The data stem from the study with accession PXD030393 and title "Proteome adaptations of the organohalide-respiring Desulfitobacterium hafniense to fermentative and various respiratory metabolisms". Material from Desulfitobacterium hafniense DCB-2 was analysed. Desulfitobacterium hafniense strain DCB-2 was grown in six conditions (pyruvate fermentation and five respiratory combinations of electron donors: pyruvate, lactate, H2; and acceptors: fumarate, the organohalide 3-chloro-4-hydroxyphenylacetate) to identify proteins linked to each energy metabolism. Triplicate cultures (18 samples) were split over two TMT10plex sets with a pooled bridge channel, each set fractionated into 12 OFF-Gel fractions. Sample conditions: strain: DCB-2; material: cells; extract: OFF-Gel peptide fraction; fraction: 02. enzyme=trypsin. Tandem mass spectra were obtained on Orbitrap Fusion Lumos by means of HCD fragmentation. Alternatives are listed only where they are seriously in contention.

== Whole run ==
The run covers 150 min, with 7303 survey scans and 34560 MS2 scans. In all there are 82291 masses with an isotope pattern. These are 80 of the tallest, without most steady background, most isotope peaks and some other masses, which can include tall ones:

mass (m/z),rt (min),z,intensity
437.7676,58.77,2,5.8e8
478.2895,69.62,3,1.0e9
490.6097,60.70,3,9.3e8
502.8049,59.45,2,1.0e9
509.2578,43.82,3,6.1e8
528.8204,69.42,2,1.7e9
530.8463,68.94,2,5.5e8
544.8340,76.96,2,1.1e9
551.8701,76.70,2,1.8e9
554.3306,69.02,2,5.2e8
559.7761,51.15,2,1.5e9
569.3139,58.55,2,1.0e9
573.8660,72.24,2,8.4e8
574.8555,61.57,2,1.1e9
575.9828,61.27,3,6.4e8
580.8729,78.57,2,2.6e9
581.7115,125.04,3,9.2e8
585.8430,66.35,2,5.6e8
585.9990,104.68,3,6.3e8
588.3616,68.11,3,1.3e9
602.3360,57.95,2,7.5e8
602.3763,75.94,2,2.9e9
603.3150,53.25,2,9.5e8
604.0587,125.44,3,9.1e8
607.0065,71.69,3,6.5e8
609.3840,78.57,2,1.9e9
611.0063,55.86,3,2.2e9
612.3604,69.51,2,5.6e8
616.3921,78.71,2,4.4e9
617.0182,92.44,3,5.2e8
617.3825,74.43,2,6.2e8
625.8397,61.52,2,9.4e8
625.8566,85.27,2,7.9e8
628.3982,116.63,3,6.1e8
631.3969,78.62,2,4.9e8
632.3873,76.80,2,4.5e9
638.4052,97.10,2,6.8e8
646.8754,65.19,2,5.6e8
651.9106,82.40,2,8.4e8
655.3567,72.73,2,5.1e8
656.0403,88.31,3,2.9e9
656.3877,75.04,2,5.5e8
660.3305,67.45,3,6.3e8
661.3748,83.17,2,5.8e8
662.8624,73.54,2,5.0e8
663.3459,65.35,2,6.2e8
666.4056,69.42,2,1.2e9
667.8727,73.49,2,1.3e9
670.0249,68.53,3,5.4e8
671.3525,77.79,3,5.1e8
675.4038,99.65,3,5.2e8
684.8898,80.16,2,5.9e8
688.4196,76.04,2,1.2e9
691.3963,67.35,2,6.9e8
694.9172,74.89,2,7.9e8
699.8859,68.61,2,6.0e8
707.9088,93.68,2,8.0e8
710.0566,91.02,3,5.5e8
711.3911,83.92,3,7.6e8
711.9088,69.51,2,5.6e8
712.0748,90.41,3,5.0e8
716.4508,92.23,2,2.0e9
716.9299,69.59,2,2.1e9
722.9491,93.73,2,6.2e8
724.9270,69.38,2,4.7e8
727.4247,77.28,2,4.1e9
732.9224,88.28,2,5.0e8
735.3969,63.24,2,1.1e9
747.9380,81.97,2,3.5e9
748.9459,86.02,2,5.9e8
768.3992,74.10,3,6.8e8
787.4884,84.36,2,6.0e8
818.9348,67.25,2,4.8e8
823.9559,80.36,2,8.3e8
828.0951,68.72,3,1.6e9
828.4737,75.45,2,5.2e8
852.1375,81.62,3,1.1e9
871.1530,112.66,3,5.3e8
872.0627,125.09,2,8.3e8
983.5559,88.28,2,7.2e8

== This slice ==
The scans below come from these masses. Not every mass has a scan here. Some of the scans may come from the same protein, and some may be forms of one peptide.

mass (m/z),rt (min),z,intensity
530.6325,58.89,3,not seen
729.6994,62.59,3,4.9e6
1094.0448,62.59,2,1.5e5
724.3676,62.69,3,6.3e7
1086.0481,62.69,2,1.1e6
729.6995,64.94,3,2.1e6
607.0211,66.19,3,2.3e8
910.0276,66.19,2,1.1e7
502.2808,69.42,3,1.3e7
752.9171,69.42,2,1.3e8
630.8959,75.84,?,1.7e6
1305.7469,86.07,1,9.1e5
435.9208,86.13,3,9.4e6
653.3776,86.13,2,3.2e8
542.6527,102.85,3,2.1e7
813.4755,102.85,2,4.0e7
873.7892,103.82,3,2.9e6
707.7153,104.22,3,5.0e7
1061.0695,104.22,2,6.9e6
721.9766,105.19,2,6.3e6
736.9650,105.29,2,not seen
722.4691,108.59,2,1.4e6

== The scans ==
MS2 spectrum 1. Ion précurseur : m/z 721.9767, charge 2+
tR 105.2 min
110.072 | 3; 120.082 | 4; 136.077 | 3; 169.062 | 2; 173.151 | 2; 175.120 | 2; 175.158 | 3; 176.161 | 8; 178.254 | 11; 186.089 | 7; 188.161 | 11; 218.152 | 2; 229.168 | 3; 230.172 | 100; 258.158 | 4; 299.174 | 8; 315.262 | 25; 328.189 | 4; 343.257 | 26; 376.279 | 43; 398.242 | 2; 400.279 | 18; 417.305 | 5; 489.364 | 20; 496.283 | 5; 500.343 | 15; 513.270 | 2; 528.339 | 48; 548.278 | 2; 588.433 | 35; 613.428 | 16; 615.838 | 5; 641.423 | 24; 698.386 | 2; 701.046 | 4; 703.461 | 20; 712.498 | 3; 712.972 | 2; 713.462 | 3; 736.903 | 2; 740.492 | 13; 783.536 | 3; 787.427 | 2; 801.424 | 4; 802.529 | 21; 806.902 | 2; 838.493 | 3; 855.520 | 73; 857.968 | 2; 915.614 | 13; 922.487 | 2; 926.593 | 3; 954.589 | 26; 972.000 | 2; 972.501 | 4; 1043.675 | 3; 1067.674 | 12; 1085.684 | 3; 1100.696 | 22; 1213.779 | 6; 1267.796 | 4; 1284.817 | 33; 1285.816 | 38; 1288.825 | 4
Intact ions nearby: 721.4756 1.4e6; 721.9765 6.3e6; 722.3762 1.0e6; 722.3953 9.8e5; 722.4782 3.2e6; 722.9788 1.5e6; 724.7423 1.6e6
Ion assignments: 376.279 = y1; 489.364 = y2; 588.433 = y3; 703.461 = y4; 802.529 = y5; 915.614 = y6; 1043.675 = y7; 1100.696 = y8; 343.257 = b1; 400.279 = b2; 528.339 = b3; 641.423 = b4; 740.492 = b5; 855.520 = b6; 954.589 = b7; 1067.674 = b8; 838.493 = b6-NH3; 315.262 = a1; 500.343 = a3; 613.428 = a4; 712.498 = a5; 926.593 = a7; 712.972 = precursor-H2O(2+); 713.462 = precursor-NH3(2+); 186.089 = GQ internal; 299.174 = GQI internal; 328.189 = IVD internal; 398.242 = GQIV internal; 230.172 = tag ion
Likeliest peptide: [TMT6plex]-IGQIVDVIK[TMT6plex]
Est. probability: 0.99

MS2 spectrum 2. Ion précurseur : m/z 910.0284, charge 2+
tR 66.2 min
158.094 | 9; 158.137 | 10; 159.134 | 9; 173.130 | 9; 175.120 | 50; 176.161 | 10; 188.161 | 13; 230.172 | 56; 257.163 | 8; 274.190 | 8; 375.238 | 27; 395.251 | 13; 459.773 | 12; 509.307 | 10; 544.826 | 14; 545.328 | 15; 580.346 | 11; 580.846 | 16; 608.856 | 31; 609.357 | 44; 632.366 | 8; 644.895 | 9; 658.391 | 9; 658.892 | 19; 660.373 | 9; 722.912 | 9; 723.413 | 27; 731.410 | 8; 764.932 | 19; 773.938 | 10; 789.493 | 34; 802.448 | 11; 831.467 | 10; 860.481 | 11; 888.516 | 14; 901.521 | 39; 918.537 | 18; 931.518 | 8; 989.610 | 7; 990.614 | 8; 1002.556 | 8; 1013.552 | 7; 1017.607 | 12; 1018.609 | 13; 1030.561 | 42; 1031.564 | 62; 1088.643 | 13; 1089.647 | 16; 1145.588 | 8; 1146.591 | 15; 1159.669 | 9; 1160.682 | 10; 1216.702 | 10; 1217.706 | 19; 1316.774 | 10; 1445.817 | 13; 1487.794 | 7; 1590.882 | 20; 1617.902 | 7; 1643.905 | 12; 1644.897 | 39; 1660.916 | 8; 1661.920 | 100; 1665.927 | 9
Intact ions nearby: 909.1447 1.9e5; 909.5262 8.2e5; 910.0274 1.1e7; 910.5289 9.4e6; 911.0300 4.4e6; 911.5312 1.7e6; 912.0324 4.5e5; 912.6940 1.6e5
Ion assignments: 175.120 = y1; 274.190 = y2; 375.238 = y3; 660.373 = y6; 731.410 = y7; 802.448 = y8; 901.521 = y9; 1030.561 = y10; 1145.588 = y11; 789.493 = b3; 918.537 = b4; 1017.607 = b5; 1088.643 = b6; 544.826 = b6(2+); 580.346 = b7(2+); 1216.702 = b8; 608.856 = b8(2+); 658.391 = b9(2+); 722.912 = b10(2+); 158.094 = y1-NH3; 257.163 = y2-NH3; 989.610 = a5; 230.172 = tag ion; 545.328 = b6(2+) 13C; 609.357 = b8(2+) 13C; 990.614 = a5 13C; 1018.609 = b5 13C; 1089.647 = b6 13C
Likeliest peptide: [TMT6plex]-SK[TMT6plex]DEVAAGVETVR
Est. probability: 0.99

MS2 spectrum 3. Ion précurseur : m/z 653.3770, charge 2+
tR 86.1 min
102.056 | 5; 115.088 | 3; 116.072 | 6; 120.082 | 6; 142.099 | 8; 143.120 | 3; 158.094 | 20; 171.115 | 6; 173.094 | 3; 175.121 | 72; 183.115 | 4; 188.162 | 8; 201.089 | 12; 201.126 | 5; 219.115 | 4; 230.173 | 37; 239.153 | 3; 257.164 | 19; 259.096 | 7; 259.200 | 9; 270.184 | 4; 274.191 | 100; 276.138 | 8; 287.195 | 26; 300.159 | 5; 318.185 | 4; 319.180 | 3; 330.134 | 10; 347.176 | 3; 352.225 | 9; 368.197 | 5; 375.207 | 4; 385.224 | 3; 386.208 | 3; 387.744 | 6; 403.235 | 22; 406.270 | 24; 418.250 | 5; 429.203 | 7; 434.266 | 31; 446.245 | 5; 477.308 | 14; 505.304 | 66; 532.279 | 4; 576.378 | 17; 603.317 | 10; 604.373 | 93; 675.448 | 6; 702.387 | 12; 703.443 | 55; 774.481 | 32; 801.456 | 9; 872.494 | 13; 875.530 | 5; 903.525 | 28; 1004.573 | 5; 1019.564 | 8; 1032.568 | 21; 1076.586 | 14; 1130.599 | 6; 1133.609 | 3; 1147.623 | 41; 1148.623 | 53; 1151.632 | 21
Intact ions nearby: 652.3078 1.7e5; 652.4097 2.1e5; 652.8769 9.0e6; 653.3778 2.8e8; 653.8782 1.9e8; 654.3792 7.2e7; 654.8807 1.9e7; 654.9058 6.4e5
Ion assignments: 175.121 = y1; 274.191 = y2; 403.235 = y3; 532.279 = y4; 603.317 = y5; 702.387 = y6; 801.456 = y7; 872.494 = y8; 1019.564 = y9; 287.195 = b1; 434.266 = b2; 505.304 = b3; 604.373 = b4; 703.443 = b5; 774.481 = b6; 903.525 = b7; 1032.568 = b8; 158.094 = y1-NH3; 257.164 = y2-NH3; 385.224 = y3-H2O; 386.208 = y3-NH3; 259.200 = a1; 406.270 = a2; 477.308 = a3; 576.378 = a4; 675.448 = a5; 875.530 = a7; 1004.573 = a8; 143.120 = AV-CO internal; 171.115 = AV internal; 173.094 = AE-CO internal; 201.089 = AE internal; 219.115 = FA internal; 259.096 = EE internal; 270.184 = AVV internal; 300.159 = VAE internal; 318.185 = FAV internal; 330.134 = AEE internal; 429.203 = VAEE internal; 102.056 = E immonium; 120.082 = F immonium; 230.173 = tag ion
Likeliest peptide: [TMT6plex]-GFAVVAEEVR
Est. probability: 0.99

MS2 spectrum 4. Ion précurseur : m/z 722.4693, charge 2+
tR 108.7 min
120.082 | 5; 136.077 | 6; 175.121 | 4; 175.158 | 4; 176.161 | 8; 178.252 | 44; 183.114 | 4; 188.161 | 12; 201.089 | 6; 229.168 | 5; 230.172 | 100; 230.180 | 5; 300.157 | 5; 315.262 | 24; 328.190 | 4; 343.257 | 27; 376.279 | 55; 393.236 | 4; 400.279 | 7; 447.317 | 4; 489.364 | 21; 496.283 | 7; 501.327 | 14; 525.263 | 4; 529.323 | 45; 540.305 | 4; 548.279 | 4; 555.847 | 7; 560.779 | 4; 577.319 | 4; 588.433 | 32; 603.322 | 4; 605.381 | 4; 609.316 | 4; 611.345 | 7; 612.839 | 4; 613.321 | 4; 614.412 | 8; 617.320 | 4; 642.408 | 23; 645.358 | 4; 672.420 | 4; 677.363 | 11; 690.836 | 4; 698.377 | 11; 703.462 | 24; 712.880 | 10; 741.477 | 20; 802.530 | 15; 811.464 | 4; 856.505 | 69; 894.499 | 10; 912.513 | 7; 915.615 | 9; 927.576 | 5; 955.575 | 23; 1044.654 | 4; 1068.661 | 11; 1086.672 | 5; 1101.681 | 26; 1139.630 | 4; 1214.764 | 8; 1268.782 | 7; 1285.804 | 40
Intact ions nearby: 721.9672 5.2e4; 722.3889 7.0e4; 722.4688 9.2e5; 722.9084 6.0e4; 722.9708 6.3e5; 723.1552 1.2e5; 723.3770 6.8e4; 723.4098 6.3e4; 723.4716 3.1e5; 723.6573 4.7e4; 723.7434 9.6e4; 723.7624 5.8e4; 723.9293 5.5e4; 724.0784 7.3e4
Compared with scan 1, the neutral mass is about 0.99 Da heavier. Shared peaks include scan 1's b1, b2, y1, y2, y3, y4, y5 and y6. Moved by the same mass: scan 1's b3 to 529.323, b4 to 642.408, b5 to 741.477, b6 to 856.505, b7 to 955.575.
Ion assignments: 376.279 = y1; 489.364 = y2; 588.433 = y3; 703.462 = y4; 802.530 = y5; 915.615 = y6; 1044.654 = y7; 1101.681 = y8; 343.257 = b1; 400.279 = b2; 529.323 = b3; 642.408 = b4; 741.477 = b5; 856.505 = b6; 955.575 = b7; 1068.661 = b8; 315.262 = a1; 501.327 = a3; 614.412 = a4; 927.576 = a7; 300.157 = GQ[Deamidated]I internal; 328.190 = IVD internal; 230.172 = tag ion
Likeliest peptide: [TMT6plex]-IGQ[Deamidated]IVDVIK[TMT6plex]
Est. probability: 0.99

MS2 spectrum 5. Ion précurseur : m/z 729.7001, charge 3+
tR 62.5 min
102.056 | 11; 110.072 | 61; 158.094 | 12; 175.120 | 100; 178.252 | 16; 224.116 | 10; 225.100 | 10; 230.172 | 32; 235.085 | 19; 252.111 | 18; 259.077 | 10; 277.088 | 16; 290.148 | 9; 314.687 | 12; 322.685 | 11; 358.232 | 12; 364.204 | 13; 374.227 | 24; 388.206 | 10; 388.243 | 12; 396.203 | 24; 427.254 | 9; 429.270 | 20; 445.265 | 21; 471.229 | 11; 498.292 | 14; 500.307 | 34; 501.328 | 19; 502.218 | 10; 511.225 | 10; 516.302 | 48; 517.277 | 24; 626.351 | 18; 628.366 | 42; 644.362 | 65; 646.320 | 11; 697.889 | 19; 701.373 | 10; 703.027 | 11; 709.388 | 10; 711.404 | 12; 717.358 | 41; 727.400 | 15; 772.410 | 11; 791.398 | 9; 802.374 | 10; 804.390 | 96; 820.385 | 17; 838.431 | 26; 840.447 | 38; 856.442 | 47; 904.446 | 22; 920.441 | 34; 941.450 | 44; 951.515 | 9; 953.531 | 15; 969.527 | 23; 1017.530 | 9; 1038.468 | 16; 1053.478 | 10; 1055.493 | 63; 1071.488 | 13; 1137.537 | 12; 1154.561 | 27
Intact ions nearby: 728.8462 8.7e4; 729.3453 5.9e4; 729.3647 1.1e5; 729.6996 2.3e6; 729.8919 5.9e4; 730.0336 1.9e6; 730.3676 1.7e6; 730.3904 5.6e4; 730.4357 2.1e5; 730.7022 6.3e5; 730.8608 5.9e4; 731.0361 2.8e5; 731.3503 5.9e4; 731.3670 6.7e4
Ion assignments: 175.120 = y1; 290.148 = y2; 517.277 = y4; 646.320 = y5; 717.358 = y6; 804.390 = y7; 941.450 = y8; 471.229 = y8(2+); 1055.493 = y9; 1154.561 = y10; 358.232 = b1; 429.270 = b2; 500.307 = b3; 628.366 = b4; 791.398 = b5; 920.441 = b6; 158.094 = y1-NH3; 1038.468 = y9-NH3; 1137.537 = y10-NH3; 224.116 = NH-CO internal; 225.100 = HS internal; 252.111 = NH internal; 102.056 = E immonium; 110.072 = H immonium; 230.172 = tag ion
Likeliest peptide: [TMT6plex]-QAAQM[Dioxidation]ELVNHSAENLDR
Est. probability: 0.90

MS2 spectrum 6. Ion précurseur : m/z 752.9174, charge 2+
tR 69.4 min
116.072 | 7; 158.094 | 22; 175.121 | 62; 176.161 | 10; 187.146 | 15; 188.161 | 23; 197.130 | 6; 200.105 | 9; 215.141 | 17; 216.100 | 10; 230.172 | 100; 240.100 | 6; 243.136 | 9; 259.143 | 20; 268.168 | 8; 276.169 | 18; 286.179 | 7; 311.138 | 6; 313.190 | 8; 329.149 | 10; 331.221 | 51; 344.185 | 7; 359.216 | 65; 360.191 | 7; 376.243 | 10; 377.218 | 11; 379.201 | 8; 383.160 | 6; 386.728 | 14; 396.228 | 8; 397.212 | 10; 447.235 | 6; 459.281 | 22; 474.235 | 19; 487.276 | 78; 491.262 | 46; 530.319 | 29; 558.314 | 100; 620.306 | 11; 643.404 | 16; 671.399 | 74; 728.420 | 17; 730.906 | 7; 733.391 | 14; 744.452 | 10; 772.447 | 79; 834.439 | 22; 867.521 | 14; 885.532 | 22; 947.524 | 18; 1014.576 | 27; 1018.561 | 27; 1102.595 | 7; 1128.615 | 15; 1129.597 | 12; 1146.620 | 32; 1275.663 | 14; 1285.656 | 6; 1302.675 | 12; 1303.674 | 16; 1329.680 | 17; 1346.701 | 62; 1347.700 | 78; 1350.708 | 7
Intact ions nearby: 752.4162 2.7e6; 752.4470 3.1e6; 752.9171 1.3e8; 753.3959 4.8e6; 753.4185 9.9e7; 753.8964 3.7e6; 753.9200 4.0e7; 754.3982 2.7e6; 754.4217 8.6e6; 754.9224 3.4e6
Ion assignments: 175.121 = y1; 276.169 = y2; 377.218 = y3; 491.262 = y4; 620.306 = y5; 733.391 = y6; 834.439 = y7; 947.524 = y8; 1018.561 = y9; 1146.620 = y10; 359.216 = b1; 487.276 = b2; 558.314 = b3; 671.399 = b4; 772.447 = b5; 885.532 = b6; 1014.576 = b7; 1128.615 = b8; 158.094 = y1-NH3; 259.143 = y2-NH3; 360.191 = y3-NH3; 474.235 = y4-NH3; 1129.597 = y10-NH3; 867.521 = b6-H2O; 331.221 = a1; 459.281 = a2; 530.319 = a3; 643.404 = a4; 744.452 = a5; 187.146 = LT-CO internal; 197.130 = LT-H2O internal; 200.105 = QA internal; 215.141 = LT internal; 216.100 = NT internal; 243.136 = LE internal; 268.168 = ALT-H2O internal; 286.179 = ALT internal; 313.190 = QAL internal; 344.185 = TLE internal; 230.172 = tag ion
Likeliest peptide: [TMT6plex]-EQALTLENTTR
Est. probability: 0.99

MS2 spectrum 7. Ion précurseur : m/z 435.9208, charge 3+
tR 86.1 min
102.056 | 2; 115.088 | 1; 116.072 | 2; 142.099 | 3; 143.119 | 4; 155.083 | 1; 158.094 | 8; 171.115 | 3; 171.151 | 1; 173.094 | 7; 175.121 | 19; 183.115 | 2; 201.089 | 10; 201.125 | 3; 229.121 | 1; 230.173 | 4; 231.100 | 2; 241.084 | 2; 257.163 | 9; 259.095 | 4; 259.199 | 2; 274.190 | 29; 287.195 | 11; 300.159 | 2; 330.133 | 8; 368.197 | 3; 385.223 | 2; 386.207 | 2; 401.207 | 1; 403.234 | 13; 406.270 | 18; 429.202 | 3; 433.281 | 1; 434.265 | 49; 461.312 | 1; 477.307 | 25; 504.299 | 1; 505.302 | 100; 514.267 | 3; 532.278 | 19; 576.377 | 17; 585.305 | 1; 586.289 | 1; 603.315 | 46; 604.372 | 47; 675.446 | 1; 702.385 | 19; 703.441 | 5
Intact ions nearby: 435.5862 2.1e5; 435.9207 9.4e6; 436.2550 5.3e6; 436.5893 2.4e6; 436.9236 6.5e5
Same neutral mass as scan 3, at another charge and at about the same time. Shared peaks include that scan's b4, b5, y1, y2, y3, y4, y5 and y6.
Ion assignments: 175.121 = y1; 274.190 = y2; 403.234 = y3; 532.278 = y4; 603.315 = y5; 702.385 = y6; 287.195 = b1; 434.265 = b2; 505.302 = b3; 604.372 = b4; 703.441 = b5; 158.094 = y1-NH3; 257.163 = y2-NH3; 385.223 = y3-H2O; 386.207 = y3-NH3; 514.267 = y4-H2O; 585.305 = y5-H2O; 586.289 = y5-NH3; 259.199 = a1; 406.270 = a2; 477.307 = a3; 576.377 = a4; 675.446 = a5; 143.119 = AV-CO internal; 171.115 = AV internal; 173.094 = AE-CO internal; 201.089 = AE internal; 201.125 = EV-CO internal; 229.121 = EV internal; 231.100 = EE-CO internal; 241.084 = EE-H2O internal; 259.095 = EE internal; 300.159 = VAE internal; 330.133 = AEE internal; 429.202 = VAEE internal; 102.056 = E immonium; 230.173 = tag ion
Likeliest peptide: [TMT6plex]-GFAVVAEEVR
Est. probability: 0.99

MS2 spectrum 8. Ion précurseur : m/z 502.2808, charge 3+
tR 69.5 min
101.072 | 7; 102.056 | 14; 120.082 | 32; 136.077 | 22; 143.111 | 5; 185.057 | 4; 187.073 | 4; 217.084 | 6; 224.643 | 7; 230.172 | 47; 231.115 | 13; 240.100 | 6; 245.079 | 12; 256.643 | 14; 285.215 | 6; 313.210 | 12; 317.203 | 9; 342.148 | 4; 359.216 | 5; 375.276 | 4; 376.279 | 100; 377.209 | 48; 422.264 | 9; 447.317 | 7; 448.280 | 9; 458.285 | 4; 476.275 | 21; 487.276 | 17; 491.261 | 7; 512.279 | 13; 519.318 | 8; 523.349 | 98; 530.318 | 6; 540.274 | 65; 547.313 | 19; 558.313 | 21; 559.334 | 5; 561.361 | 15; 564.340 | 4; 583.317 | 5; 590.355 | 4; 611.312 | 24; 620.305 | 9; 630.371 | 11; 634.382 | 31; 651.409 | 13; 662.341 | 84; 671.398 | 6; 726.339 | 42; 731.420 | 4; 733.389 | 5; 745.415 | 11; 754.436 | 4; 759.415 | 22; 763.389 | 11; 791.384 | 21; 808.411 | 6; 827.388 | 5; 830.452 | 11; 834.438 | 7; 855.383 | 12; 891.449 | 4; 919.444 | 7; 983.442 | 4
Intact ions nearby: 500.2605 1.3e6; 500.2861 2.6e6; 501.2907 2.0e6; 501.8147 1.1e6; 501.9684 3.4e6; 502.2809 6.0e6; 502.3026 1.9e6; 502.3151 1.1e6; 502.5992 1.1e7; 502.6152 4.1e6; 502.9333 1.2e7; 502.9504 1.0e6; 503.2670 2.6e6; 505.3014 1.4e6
Same neutral mass as scan 6, in a different charge state and at about the same time. Shared peaks include scan 6's b1, b2, b3, b4, y4, y5, y6 and y7.
Ion assignments: 491.261 = y4; 620.305 = y5; 733.389 = y6; 834.438 = y7; 359.216 = b1; 487.276 = b2; 558.313 = b3; 671.398 = b4; 754.436 = b5-H2O; 530.318 = a3; 101.072 = Q immonium; 102.056 = E immonium; 230.172 = tag ion
Likeliest peptide: [TMT6plex]-EQALTLENTTR
Est. probability: 0.90
Likely co-fragmented peptide: [TMT6plex]-M[Oxidation]YADEQFK[TMT6plex]/3 at m/z 502.60, with 376.279 = y1; 523.349 = y2; 540.274 = b2; 611.312 = b3; 651.409 = y3; 726.339 = b4; 855.383 = b5; 983.442 = b6

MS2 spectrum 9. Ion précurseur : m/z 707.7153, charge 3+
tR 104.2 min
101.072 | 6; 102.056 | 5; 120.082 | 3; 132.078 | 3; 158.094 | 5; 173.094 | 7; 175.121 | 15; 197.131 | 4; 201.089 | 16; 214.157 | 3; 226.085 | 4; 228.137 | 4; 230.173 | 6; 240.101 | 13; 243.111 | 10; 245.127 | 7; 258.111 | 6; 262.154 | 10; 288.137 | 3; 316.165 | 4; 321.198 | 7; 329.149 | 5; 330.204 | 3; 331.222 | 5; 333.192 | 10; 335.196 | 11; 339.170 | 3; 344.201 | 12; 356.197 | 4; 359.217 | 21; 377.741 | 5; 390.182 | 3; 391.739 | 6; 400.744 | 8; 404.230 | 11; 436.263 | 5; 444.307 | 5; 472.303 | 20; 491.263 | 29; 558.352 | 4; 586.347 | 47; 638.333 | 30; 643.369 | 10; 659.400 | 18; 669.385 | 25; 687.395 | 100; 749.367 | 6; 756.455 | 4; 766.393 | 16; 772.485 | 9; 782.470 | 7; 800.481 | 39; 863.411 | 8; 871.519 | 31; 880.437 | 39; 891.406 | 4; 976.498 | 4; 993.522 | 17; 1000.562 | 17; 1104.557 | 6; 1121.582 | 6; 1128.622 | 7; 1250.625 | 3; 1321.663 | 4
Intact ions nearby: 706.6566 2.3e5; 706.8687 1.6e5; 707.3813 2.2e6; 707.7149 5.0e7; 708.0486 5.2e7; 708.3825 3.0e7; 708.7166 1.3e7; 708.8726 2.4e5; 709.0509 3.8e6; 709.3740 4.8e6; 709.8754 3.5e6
Ion assignments: 175.121 = y1; 262.154 = y2; 333.192 = y3; 404.230 = y4; 491.263 = y5; 638.333 = y6; 766.393 = y7; 880.437 = y8; 993.522 = y9; 1121.582 = y10; 1250.625 = y11; 1321.663 = y12; 359.217 = b1; 472.303 = b2; 586.347 = b3; 687.395 = b4; 800.481 = b5; 871.519 = b6; 1000.562 = b7; 1128.622 = b8; 158.094 = y1-NH3; 245.127 = y2-NH3; 316.165 = y3-NH3; 749.367 = y7-NH3; 863.411 = y8-NH3; 976.498 = y9-NH3; 1104.557 = y10-NH3; 669.385 = b4-H2O; 782.470 = b5-H2O; 331.222 = a1; 444.307 = a2; 558.352 = a3; 659.400 = a4; 772.485 = a5; 173.094 = AE-CO internal; 201.089 = AE internal; 228.137 = IN internal; 240.101 = EQ-H2O internal; 243.111 = NQ internal; 258.111 = EQ internal; 329.149 = AEQ internal; 356.197 = QLN internal; 390.182 = NQF internal; 101.072 = Q immonium; 102.056 = E immonium; 120.082 = F immonium; 230.173 = tag ion
Likeliest peptide: [TMT6plex]-EINTLAEQLNQFSAASR
Est. probability: 0.99

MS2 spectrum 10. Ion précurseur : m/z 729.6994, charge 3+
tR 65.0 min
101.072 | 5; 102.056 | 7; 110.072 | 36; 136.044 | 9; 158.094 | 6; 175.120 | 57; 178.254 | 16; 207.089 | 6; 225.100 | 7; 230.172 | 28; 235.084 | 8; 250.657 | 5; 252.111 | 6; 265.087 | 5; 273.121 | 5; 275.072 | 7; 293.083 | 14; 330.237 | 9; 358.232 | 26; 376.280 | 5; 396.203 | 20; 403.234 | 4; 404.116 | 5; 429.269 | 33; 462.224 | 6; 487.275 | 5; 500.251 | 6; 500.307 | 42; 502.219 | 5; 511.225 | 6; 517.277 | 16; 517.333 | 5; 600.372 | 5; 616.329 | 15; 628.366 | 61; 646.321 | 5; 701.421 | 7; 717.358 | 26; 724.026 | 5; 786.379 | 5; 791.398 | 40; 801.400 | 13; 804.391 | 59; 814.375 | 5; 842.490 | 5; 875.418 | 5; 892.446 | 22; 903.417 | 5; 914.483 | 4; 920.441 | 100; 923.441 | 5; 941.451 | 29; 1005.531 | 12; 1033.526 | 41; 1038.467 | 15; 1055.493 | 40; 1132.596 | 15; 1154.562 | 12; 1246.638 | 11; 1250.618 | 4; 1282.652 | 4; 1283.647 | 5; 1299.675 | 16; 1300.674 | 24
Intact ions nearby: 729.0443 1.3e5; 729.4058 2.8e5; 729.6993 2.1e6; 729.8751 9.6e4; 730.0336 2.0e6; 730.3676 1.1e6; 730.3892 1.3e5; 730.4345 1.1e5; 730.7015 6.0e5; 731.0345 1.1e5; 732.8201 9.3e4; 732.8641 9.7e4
The same precursor as scan 5, but 2 min later. Recurring here: that scan's y1, y4, y5, y6, y7, y8, y9 and y10.
Ion assignments: 175.120 = y1; 403.234 = y3; 517.277 = y4; 646.321 = y5; 717.358 = y6; 804.391 = y7; 941.451 = y8; 1055.493 = y9; 1154.562 = y10; 358.232 = b1; 429.269 = b2; 500.307 = b3; 628.366 = b4; 791.398 = b5; 920.441 = b6; 1033.526 = b7; 1132.596 = b8; 1246.638 = b9; 158.094 = y1-NH3; 273.121 = y2-NH3; 500.251 = y4-NH3; 786.379 = y7-H2O; 923.441 = y8-H2O; 462.224 = y8-H2O(2+); 1038.467 = y9-NH3; 1250.618 = y11-NH3; 903.417 = b6-NH3; 330.237 = a1; 600.372 = a4; 892.446 = a6; 1005.531 = a7; 724.026 = precursor-NH3(3+); 207.089 = HS-H2O internal; 225.100 = HS internal; 252.111 = NH internal; 265.087 = M[Dioxidation]E-CO internal; 275.072 = M[Dioxidation]E-H2O internal; 293.083 = M[Dioxidation]E internal; 101.072 = Q immonium; 102.056 = E immonium; 110.072 = H immonium; 230.172 = tag ion
Likeliest peptide: [TMT6plex]-QAAQM[Dioxidation]ELVNHSAENLDR
Est. probability: 0.90

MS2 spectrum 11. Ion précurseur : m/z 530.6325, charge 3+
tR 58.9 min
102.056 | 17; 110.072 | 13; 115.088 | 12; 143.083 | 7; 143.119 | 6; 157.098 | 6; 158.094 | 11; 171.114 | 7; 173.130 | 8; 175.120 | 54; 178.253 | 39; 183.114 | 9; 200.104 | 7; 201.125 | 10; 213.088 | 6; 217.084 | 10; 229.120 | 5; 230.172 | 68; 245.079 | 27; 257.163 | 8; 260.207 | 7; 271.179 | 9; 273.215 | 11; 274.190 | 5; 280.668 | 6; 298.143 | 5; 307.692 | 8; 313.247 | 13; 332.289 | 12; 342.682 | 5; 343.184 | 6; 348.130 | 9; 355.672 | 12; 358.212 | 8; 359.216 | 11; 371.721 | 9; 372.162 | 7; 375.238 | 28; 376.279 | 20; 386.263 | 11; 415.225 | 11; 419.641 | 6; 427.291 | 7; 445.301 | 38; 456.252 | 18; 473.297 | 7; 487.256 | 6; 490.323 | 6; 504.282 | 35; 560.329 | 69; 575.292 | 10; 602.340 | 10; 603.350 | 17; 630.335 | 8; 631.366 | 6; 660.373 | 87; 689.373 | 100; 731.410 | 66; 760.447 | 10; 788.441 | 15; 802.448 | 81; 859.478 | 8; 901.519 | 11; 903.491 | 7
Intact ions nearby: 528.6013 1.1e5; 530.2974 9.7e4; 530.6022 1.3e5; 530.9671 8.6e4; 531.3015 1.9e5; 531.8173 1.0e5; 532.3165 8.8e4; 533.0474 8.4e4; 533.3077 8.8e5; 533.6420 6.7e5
Against scan 2, this peptide measures about 229.17 Da lighter. Shared peaks include that scan's y1, y2, y3, y6, y7, y8 and y9. Shifted by that mass: scan 2's b3 to 560.329, b4 to 689.373, b5 to 788.441, b6 to 859.478.
Ion assignments: 175.120 = y1; 274.190 = y2; 375.238 = y3; 504.282 = y4; 603.350 = y5; 660.373 = y6; 731.410 = y7; 802.448 = y8; 901.519 = y9; 445.301 = b2; 560.329 = b3; 280.668 = b3(2+); 689.373 = b4; 788.441 = b5; 859.478 = b6; 158.094 = y1-NH3; 257.163 = y2-NH3; 358.212 = y3-NH3; 487.256 = y4-NH3; 427.291 = b2-H2O; 760.447 = a5; 115.088 = AA-CO internal; 143.083 = AA internal; 143.119 = VA-CO internal; 157.098 = GV internal; 171.114 = VA internal; 173.130 = TV-CO internal; 183.114 = TV-H2O internal; 200.104 = AAG internal; 201.125 = TV internal; 217.084 = DE-CO internal; 229.120 = EV internal; 245.079 = DE internal; 473.297 = K[TMT6plex]D internal; 602.340 = K[TMT6plex]DE internal; 102.056 = E immonium; 230.172 = tag ion
Likeliest peptide: SK[TMT6plex]DEVAAGVETVR
Est. probability: 0.99

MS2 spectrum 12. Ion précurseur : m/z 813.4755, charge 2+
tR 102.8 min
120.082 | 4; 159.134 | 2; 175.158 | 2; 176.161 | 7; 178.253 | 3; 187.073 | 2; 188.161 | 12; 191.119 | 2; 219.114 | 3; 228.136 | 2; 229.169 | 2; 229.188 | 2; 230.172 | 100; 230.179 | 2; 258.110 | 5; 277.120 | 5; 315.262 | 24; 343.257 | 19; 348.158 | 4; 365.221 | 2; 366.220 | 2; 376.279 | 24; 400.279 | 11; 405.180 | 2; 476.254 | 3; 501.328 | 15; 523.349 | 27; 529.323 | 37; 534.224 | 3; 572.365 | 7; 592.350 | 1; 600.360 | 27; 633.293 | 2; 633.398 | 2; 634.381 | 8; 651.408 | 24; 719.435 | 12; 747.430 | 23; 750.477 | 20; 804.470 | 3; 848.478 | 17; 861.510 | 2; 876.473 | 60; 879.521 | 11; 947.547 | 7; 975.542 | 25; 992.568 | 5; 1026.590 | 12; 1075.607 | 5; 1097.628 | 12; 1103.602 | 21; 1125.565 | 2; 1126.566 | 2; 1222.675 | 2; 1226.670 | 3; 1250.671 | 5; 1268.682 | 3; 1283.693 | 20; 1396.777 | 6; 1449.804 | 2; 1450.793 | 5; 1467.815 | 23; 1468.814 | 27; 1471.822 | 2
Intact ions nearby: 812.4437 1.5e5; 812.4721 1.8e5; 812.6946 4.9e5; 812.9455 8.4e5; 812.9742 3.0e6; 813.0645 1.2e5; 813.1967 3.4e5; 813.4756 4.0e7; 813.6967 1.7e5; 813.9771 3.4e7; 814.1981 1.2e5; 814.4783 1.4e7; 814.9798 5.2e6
Ion assignments: 376.279 = y1; 523.349 = y2; 651.408 = y3; 750.477 = y4; 879.521 = y5; 1026.590 = y6; 1097.628 = y7; 1226.670 = y8; 1283.693 = y9; 343.257 = b1; 400.279 = b2; 529.323 = b3; 600.360 = b4; 747.430 = b5; 876.473 = b6; 975.542 = b7; 1103.602 = b8; 1250.671 = b9; 633.398 = y3-H2O; 634.381 = y3-NH3; 861.510 = y5-H2O; 315.262 = a1; 501.328 = a3; 572.365 = a4; 719.435 = a5; 848.478 = a6; 947.547 = a7; 1075.607 = a8; 1222.675 = a9; 804.470 = precursor-H2O(2+); 187.073 = GE internal; 191.119 = AF-CO internal; 219.114 = AF internal; 228.136 = VQ internal; 258.110 = GEA internal; 277.120 = FE internal; 348.158 = EAF internal; 405.180 = GEAF internal; 120.082 = F immonium; 230.172 = tag ion
Likeliest peptide: [TMT6plex]-IGEAFEVQFK[TMT6plex]
Est. probability: 0.99

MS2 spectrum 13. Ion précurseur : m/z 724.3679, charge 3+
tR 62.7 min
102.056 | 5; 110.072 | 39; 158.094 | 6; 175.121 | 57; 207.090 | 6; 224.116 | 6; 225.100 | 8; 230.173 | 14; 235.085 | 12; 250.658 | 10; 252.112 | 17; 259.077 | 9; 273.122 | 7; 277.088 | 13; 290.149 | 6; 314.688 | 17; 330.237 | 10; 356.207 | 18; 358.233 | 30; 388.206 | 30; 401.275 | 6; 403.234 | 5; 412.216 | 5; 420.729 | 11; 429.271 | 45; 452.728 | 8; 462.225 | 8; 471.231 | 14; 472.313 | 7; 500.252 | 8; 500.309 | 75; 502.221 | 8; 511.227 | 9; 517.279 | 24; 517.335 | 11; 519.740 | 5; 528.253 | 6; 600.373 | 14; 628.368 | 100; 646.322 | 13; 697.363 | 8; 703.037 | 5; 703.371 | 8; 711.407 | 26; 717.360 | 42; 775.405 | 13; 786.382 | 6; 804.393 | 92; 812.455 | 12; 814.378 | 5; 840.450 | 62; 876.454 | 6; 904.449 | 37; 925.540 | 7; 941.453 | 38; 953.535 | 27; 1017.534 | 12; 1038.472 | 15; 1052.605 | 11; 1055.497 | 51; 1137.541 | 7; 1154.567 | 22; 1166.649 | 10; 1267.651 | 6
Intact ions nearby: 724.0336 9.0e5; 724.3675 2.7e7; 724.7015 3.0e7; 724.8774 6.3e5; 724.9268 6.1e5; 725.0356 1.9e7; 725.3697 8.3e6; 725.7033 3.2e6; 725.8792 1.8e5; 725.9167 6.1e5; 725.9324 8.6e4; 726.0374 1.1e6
Relative to scan 10, the neutral mass is about 15.99 Da lighter. Shared peaks include that scan's y3, y4, y5, y6, y7, y8, y9 and y10. Moved by the same mass: that scan's b5 to 775.405, b6 to 904.449, b7 to 1017.534.
Ion assignments: 175.121 = y1; 290.149 = y2; 403.234 = y3; 517.279 = y4; 646.322 = y5; 717.360 = y6; 804.393 = y7; 941.453 = y8; 471.231 = y8(2+); 1055.497 = y9; 528.253 = y9(2+); 1154.567 = y10; 1267.651 = y11; 358.233 = b1; 429.271 = b2; 500.309 = b3; 628.368 = b4; 775.405 = b5; 904.449 = b6; 1017.534 = b7; 158.094 = y1-NH3; 273.122 = y2-NH3; 500.252 = y4-NH3; 786.382 = y7-H2O; 462.225 = y8-H2O(2+); 1038.472 = y9-NH3; 519.740 = y9-NH3(2+); 1137.541 = y10-NH3; 711.407 = b5-CH4SO; 840.450 = b6-CH4SO; 953.535 = b7-CH4SO; 1052.605 = b8-CH4SO; 1166.649 = b9-CH4SO; 330.237 = a1; 401.275 = a2; 472.313 = a3; 600.373 = a4; 876.454 = a6; 703.037 = precursor-CH4SO(3+); 207.090 = HS-H2O internal; 224.116 = NH-CO internal; 225.100 = HS internal; 252.112 = NH internal; 259.077 = M[Oxidation]E-H2O internal; 277.088 = M[Oxidation]E internal; 102.056 = E immonium; 110.072 = H immonium; 230.173 = tag ion; 703.371 = precursor-CH4SO(3+) 13C
Likeliest peptide: [TMT6plex]-QAAQM[Oxidation]ELVNHSAENLDR
Est. probability: 0.99

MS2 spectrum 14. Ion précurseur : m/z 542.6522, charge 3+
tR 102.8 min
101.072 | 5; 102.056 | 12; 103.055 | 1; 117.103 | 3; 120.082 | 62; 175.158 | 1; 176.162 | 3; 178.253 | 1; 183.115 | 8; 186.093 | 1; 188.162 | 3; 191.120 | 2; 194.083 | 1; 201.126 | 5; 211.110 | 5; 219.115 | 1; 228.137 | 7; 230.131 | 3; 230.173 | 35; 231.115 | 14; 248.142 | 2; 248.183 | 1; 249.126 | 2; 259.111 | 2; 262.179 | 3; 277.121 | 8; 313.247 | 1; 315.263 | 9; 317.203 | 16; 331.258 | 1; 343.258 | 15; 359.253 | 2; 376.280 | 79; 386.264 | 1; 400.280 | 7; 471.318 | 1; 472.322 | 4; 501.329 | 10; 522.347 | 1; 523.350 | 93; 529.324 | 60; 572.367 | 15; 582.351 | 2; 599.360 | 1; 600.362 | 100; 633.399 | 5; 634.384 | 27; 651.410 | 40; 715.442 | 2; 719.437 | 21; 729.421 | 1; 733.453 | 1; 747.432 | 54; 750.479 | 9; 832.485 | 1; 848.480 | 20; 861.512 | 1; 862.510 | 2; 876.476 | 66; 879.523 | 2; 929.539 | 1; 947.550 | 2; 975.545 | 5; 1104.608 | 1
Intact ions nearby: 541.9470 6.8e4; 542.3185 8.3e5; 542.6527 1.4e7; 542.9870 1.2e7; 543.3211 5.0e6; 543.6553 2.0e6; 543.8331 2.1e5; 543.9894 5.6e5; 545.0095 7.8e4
The same neutral mass as scan 12, at another charge and at about the same time. Shared peaks include scan 12's b5, b6, b7, y1, y2, y3, y4 and y5.
Ion assignments: 376.280 = y1; 523.350 = y2; 262.179 = y2(2+); 651.410 = y3; 750.479 = y4; 879.523 = y5; 343.258 = b1; 400.280 = b2; 529.324 = b3; 600.362 = b4; 747.432 = b5; 876.476 = b6; 975.545 = b7; 359.253 = y1-NH3; 633.399 = y3-H2O; 634.384 = y3-NH3; 733.453 = y4-NH3; 861.512 = y5-H2O; 582.351 = b4-H2O; 729.421 = b5-H2O; 315.263 = a1; 501.329 = a3; 572.367 = a4; 719.437 = a5; 848.480 = a6; 947.550 = a7; 191.120 = AF-CO internal; 219.115 = AF internal; 228.137 = VQ internal; 249.126 = FE-CO internal; 259.111 = FE-H2O internal; 277.121 = FE internal; 101.072 = Q immonium; 102.056 = E immonium; 120.082 = F immonium; 230.173 = tag ion
Likeliest peptide: [TMT6plex]-IGEAFEVQFK[TMT6plex]
Est. probability: 0.99

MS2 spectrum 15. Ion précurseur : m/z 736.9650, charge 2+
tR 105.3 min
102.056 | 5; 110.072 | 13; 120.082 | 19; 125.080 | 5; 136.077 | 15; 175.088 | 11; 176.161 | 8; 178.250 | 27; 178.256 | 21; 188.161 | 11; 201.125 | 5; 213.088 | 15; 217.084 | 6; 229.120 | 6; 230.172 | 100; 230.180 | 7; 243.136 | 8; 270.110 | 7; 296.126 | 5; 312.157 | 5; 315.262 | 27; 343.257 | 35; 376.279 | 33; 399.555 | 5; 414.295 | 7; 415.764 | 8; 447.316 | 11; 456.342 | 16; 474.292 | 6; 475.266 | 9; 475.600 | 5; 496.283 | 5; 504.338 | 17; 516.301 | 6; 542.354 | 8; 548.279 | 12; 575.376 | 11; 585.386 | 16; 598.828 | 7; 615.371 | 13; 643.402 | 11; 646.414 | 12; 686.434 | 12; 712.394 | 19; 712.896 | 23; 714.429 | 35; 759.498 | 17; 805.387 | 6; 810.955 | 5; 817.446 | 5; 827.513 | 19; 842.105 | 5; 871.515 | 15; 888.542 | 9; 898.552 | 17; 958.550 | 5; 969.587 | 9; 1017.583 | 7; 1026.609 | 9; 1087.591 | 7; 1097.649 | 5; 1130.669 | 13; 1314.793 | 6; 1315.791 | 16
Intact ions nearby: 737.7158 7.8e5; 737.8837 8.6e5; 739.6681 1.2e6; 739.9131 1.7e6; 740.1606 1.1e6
Ion assignments: 376.279 = y1; 447.316 = y2; 504.338 = y3; 575.376 = y4; 646.414 = y5; 759.498 = y6; 888.542 = y7; 1017.583 = y8; 1130.669 = y9; 343.257 = b1; 456.342 = b2; 585.386 = b3; 714.429 = b4; 827.513 = b5; 898.552 = b6; 969.587 = b7; 1026.609 = b8; 1097.649 = b9; 871.515 = y7-NH3; 315.262 = a1; 686.434 = a4; 102.056 = E immonium; 230.172 = tag ion
Likeliest peptide: [TMT6plex]-ILEQ[Deamidated]LAAGAK[TMT6plex]
Est. probability: 0.99

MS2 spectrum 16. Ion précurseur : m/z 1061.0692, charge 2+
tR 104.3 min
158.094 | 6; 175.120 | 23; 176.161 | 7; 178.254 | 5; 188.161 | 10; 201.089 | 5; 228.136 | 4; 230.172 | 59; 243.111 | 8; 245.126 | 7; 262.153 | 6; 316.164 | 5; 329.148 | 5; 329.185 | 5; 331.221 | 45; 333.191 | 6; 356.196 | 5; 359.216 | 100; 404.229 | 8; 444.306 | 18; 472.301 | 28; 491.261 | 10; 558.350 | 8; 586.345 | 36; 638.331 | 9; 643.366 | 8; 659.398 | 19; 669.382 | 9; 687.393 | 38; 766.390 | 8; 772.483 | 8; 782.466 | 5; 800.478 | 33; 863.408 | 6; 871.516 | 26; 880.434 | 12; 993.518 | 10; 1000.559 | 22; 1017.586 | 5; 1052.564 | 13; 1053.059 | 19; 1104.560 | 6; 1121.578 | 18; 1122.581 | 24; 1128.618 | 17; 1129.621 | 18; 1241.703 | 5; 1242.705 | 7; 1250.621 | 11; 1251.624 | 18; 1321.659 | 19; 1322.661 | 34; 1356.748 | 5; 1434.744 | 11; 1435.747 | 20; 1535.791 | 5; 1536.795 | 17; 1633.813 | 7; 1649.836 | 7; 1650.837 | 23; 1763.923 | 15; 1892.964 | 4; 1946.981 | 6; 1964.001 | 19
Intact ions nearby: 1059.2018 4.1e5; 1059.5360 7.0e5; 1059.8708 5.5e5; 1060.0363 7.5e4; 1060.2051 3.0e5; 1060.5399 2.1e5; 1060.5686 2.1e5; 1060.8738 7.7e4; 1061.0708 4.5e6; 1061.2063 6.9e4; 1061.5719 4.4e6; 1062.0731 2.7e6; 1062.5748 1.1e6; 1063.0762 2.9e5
The same neutral mass as scan 9, in a different charge state and at about the same time. Recurring here: scan 9's y5, y6, y7, y8, y9, y10, y11 and y12.
Ion assignments: 175.120 = y1; 262.153 = y2; 333.191 = y3; 404.229 = y4; 491.261 = y5; 638.331 = y6; 766.390 = y7; 880.434 = y8; 993.518 = y9; 1121.578 = y10; 1250.621 = y11; 1321.659 = y12; 1434.744 = y13; 1535.791 = y14; 1649.836 = y15; 359.216 = b1; 472.301 = b2; 586.345 = b3; 687.393 = b4; 800.478 = b5; 871.516 = b6; 1000.559 = b7; 1128.618 = b8; 1241.703 = b9; 158.094 = y1-NH3; 245.126 = y2-NH3; 316.164 = y3-NH3; 863.408 = y8-NH3; 1104.560 = y10-NH3; 669.382 = b4-H2O; 782.466 = b5-H2O; 331.221 = a1; 444.306 = a2; 558.350 = a3; 659.398 = a4; 772.483 = a5; 1052.564 = precursor-NH3(2+); 201.089 = AE internal; 228.136 = IN internal; 243.111 = NQ internal; 329.148 = AEQ internal; 329.185 = INT internal; 356.196 = QLN internal; 230.172 = tag ion; 1053.059 = precursor-NH3(2+) 13C; 1122.581 = y10 13C; 1129.621 = b8 13C; 1242.705 = b9 13C
Likeliest peptide: [TMT6plex]-EINTLAEQLNQFSAASR
Est. probability: 0.99

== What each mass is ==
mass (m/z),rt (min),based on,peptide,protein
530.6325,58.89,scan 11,SK[TMT6plex]DEVAAGVETVR,Methyl-accepting chemotaxis sensory transducer (B8FVW4)
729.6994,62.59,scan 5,[TMT6plex]-QAAQM[Dioxidation]ELVNHSAENLDR,Methyl-accepting chemotaxis sensory transducer (B8FVW4)
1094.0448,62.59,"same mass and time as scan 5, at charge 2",[TMT6plex]-QAAQM[Dioxidation]ELVNHSAENLDR,Methyl-accepting chemotaxis sensory transducer (B8FVW4)
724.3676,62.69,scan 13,[TMT6plex]-QAAQM[Oxidation]ELVNHSAENLDR,Methyl-accepting chemotaxis sensory transducer (B8FVW4)
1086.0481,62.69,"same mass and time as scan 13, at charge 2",[TMT6plex]-QAAQM[Oxidation]ELVNHSAENLDR,Methyl-accepting chemotaxis sensory transducer (B8FVW4)
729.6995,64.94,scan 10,[TMT6plex]-QAAQM[Dioxidation]ELVNHSAENLDR,Methyl-accepting chemotaxis sensory transducer (B8FVW4)
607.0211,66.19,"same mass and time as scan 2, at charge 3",[TMT6plex]-SK[TMT6plex]DEVAAGVETVR,Methyl-accepting chemotaxis sensory transducer (B8FVW4)
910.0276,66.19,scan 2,[TMT6plex]-SK[TMT6plex]DEVAAGVETVR,Methyl-accepting chemotaxis sensory transducer (B8FVW4)
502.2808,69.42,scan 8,[TMT6plex]-EQALTLENTTR,Methyl-accepting chemotaxis sensory transducer (B8FVW4)
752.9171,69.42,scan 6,[TMT6plex]-EQALTLENTTR,Methyl-accepting chemotaxis sensory transducer (B8FVW4)
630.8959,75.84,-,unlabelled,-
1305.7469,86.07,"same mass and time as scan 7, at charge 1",[TMT6plex]-GFAVVAEEVR,Methyl-accepting chemotaxis sensory transducer (B8FVW4)
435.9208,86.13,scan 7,[TMT6plex]-GFAVVAEEVR,Methyl-accepting chemotaxis sensory transducer (B8FVW4)
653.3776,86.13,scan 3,[TMT6plex]-GFAVVAEEVR,Methyl-accepting chemotaxis sensory transducer (B8FVW4)
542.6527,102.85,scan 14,[TMT6plex]-IGEAFEVQFK[TMT6plex],Methyl-accepting chemotaxis sensory transducer (B8FVW4)
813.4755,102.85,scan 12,[TMT6plex]-IGEAFEVQFK[TMT6plex],Methyl-accepting chemotaxis sensory transducer (B8FVW4)
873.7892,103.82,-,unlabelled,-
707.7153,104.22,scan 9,[TMT6plex]-EINTLAEQLNQFSAASR,Methyl-accepting chemotaxis sensory transducer (B8FVW4)
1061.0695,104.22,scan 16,[TMT6plex]-EINTLAEQLNQFSAASR,Methyl-accepting chemotaxis sensory transducer (B8FVW4)
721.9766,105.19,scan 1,[TMT6plex]-IGQIVDVIK[TMT6plex],Methyl-accepting chemotaxis sensory transducer (B8FVW4)
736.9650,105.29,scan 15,[TMT6plex]-ILEQ[Deamidated]LAAGAK[TMT6plex],Methyl-accepting chemotaxis sensory transducer (B8FVW4)
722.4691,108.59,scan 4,[TMT6plex]-IGQ[Deamidated]IVDVIK[TMT6plex],Methyl-accepting chemotaxis sensory transducer (B8FVW4)

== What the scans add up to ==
- Scans 1, 2, 3, 4, 5, 6, 7, 8, 9, 10, 11, 12, 13, 14, 15 and 16: 8 peptides of Methyl-accepting chemotaxis sensory transducer (Dhaf_0686, B8FVW4). These scans cover residues 101-110, 153-173, 241-249, 275-284, 318-330, 342-358 and 395-411 of its 425 residues.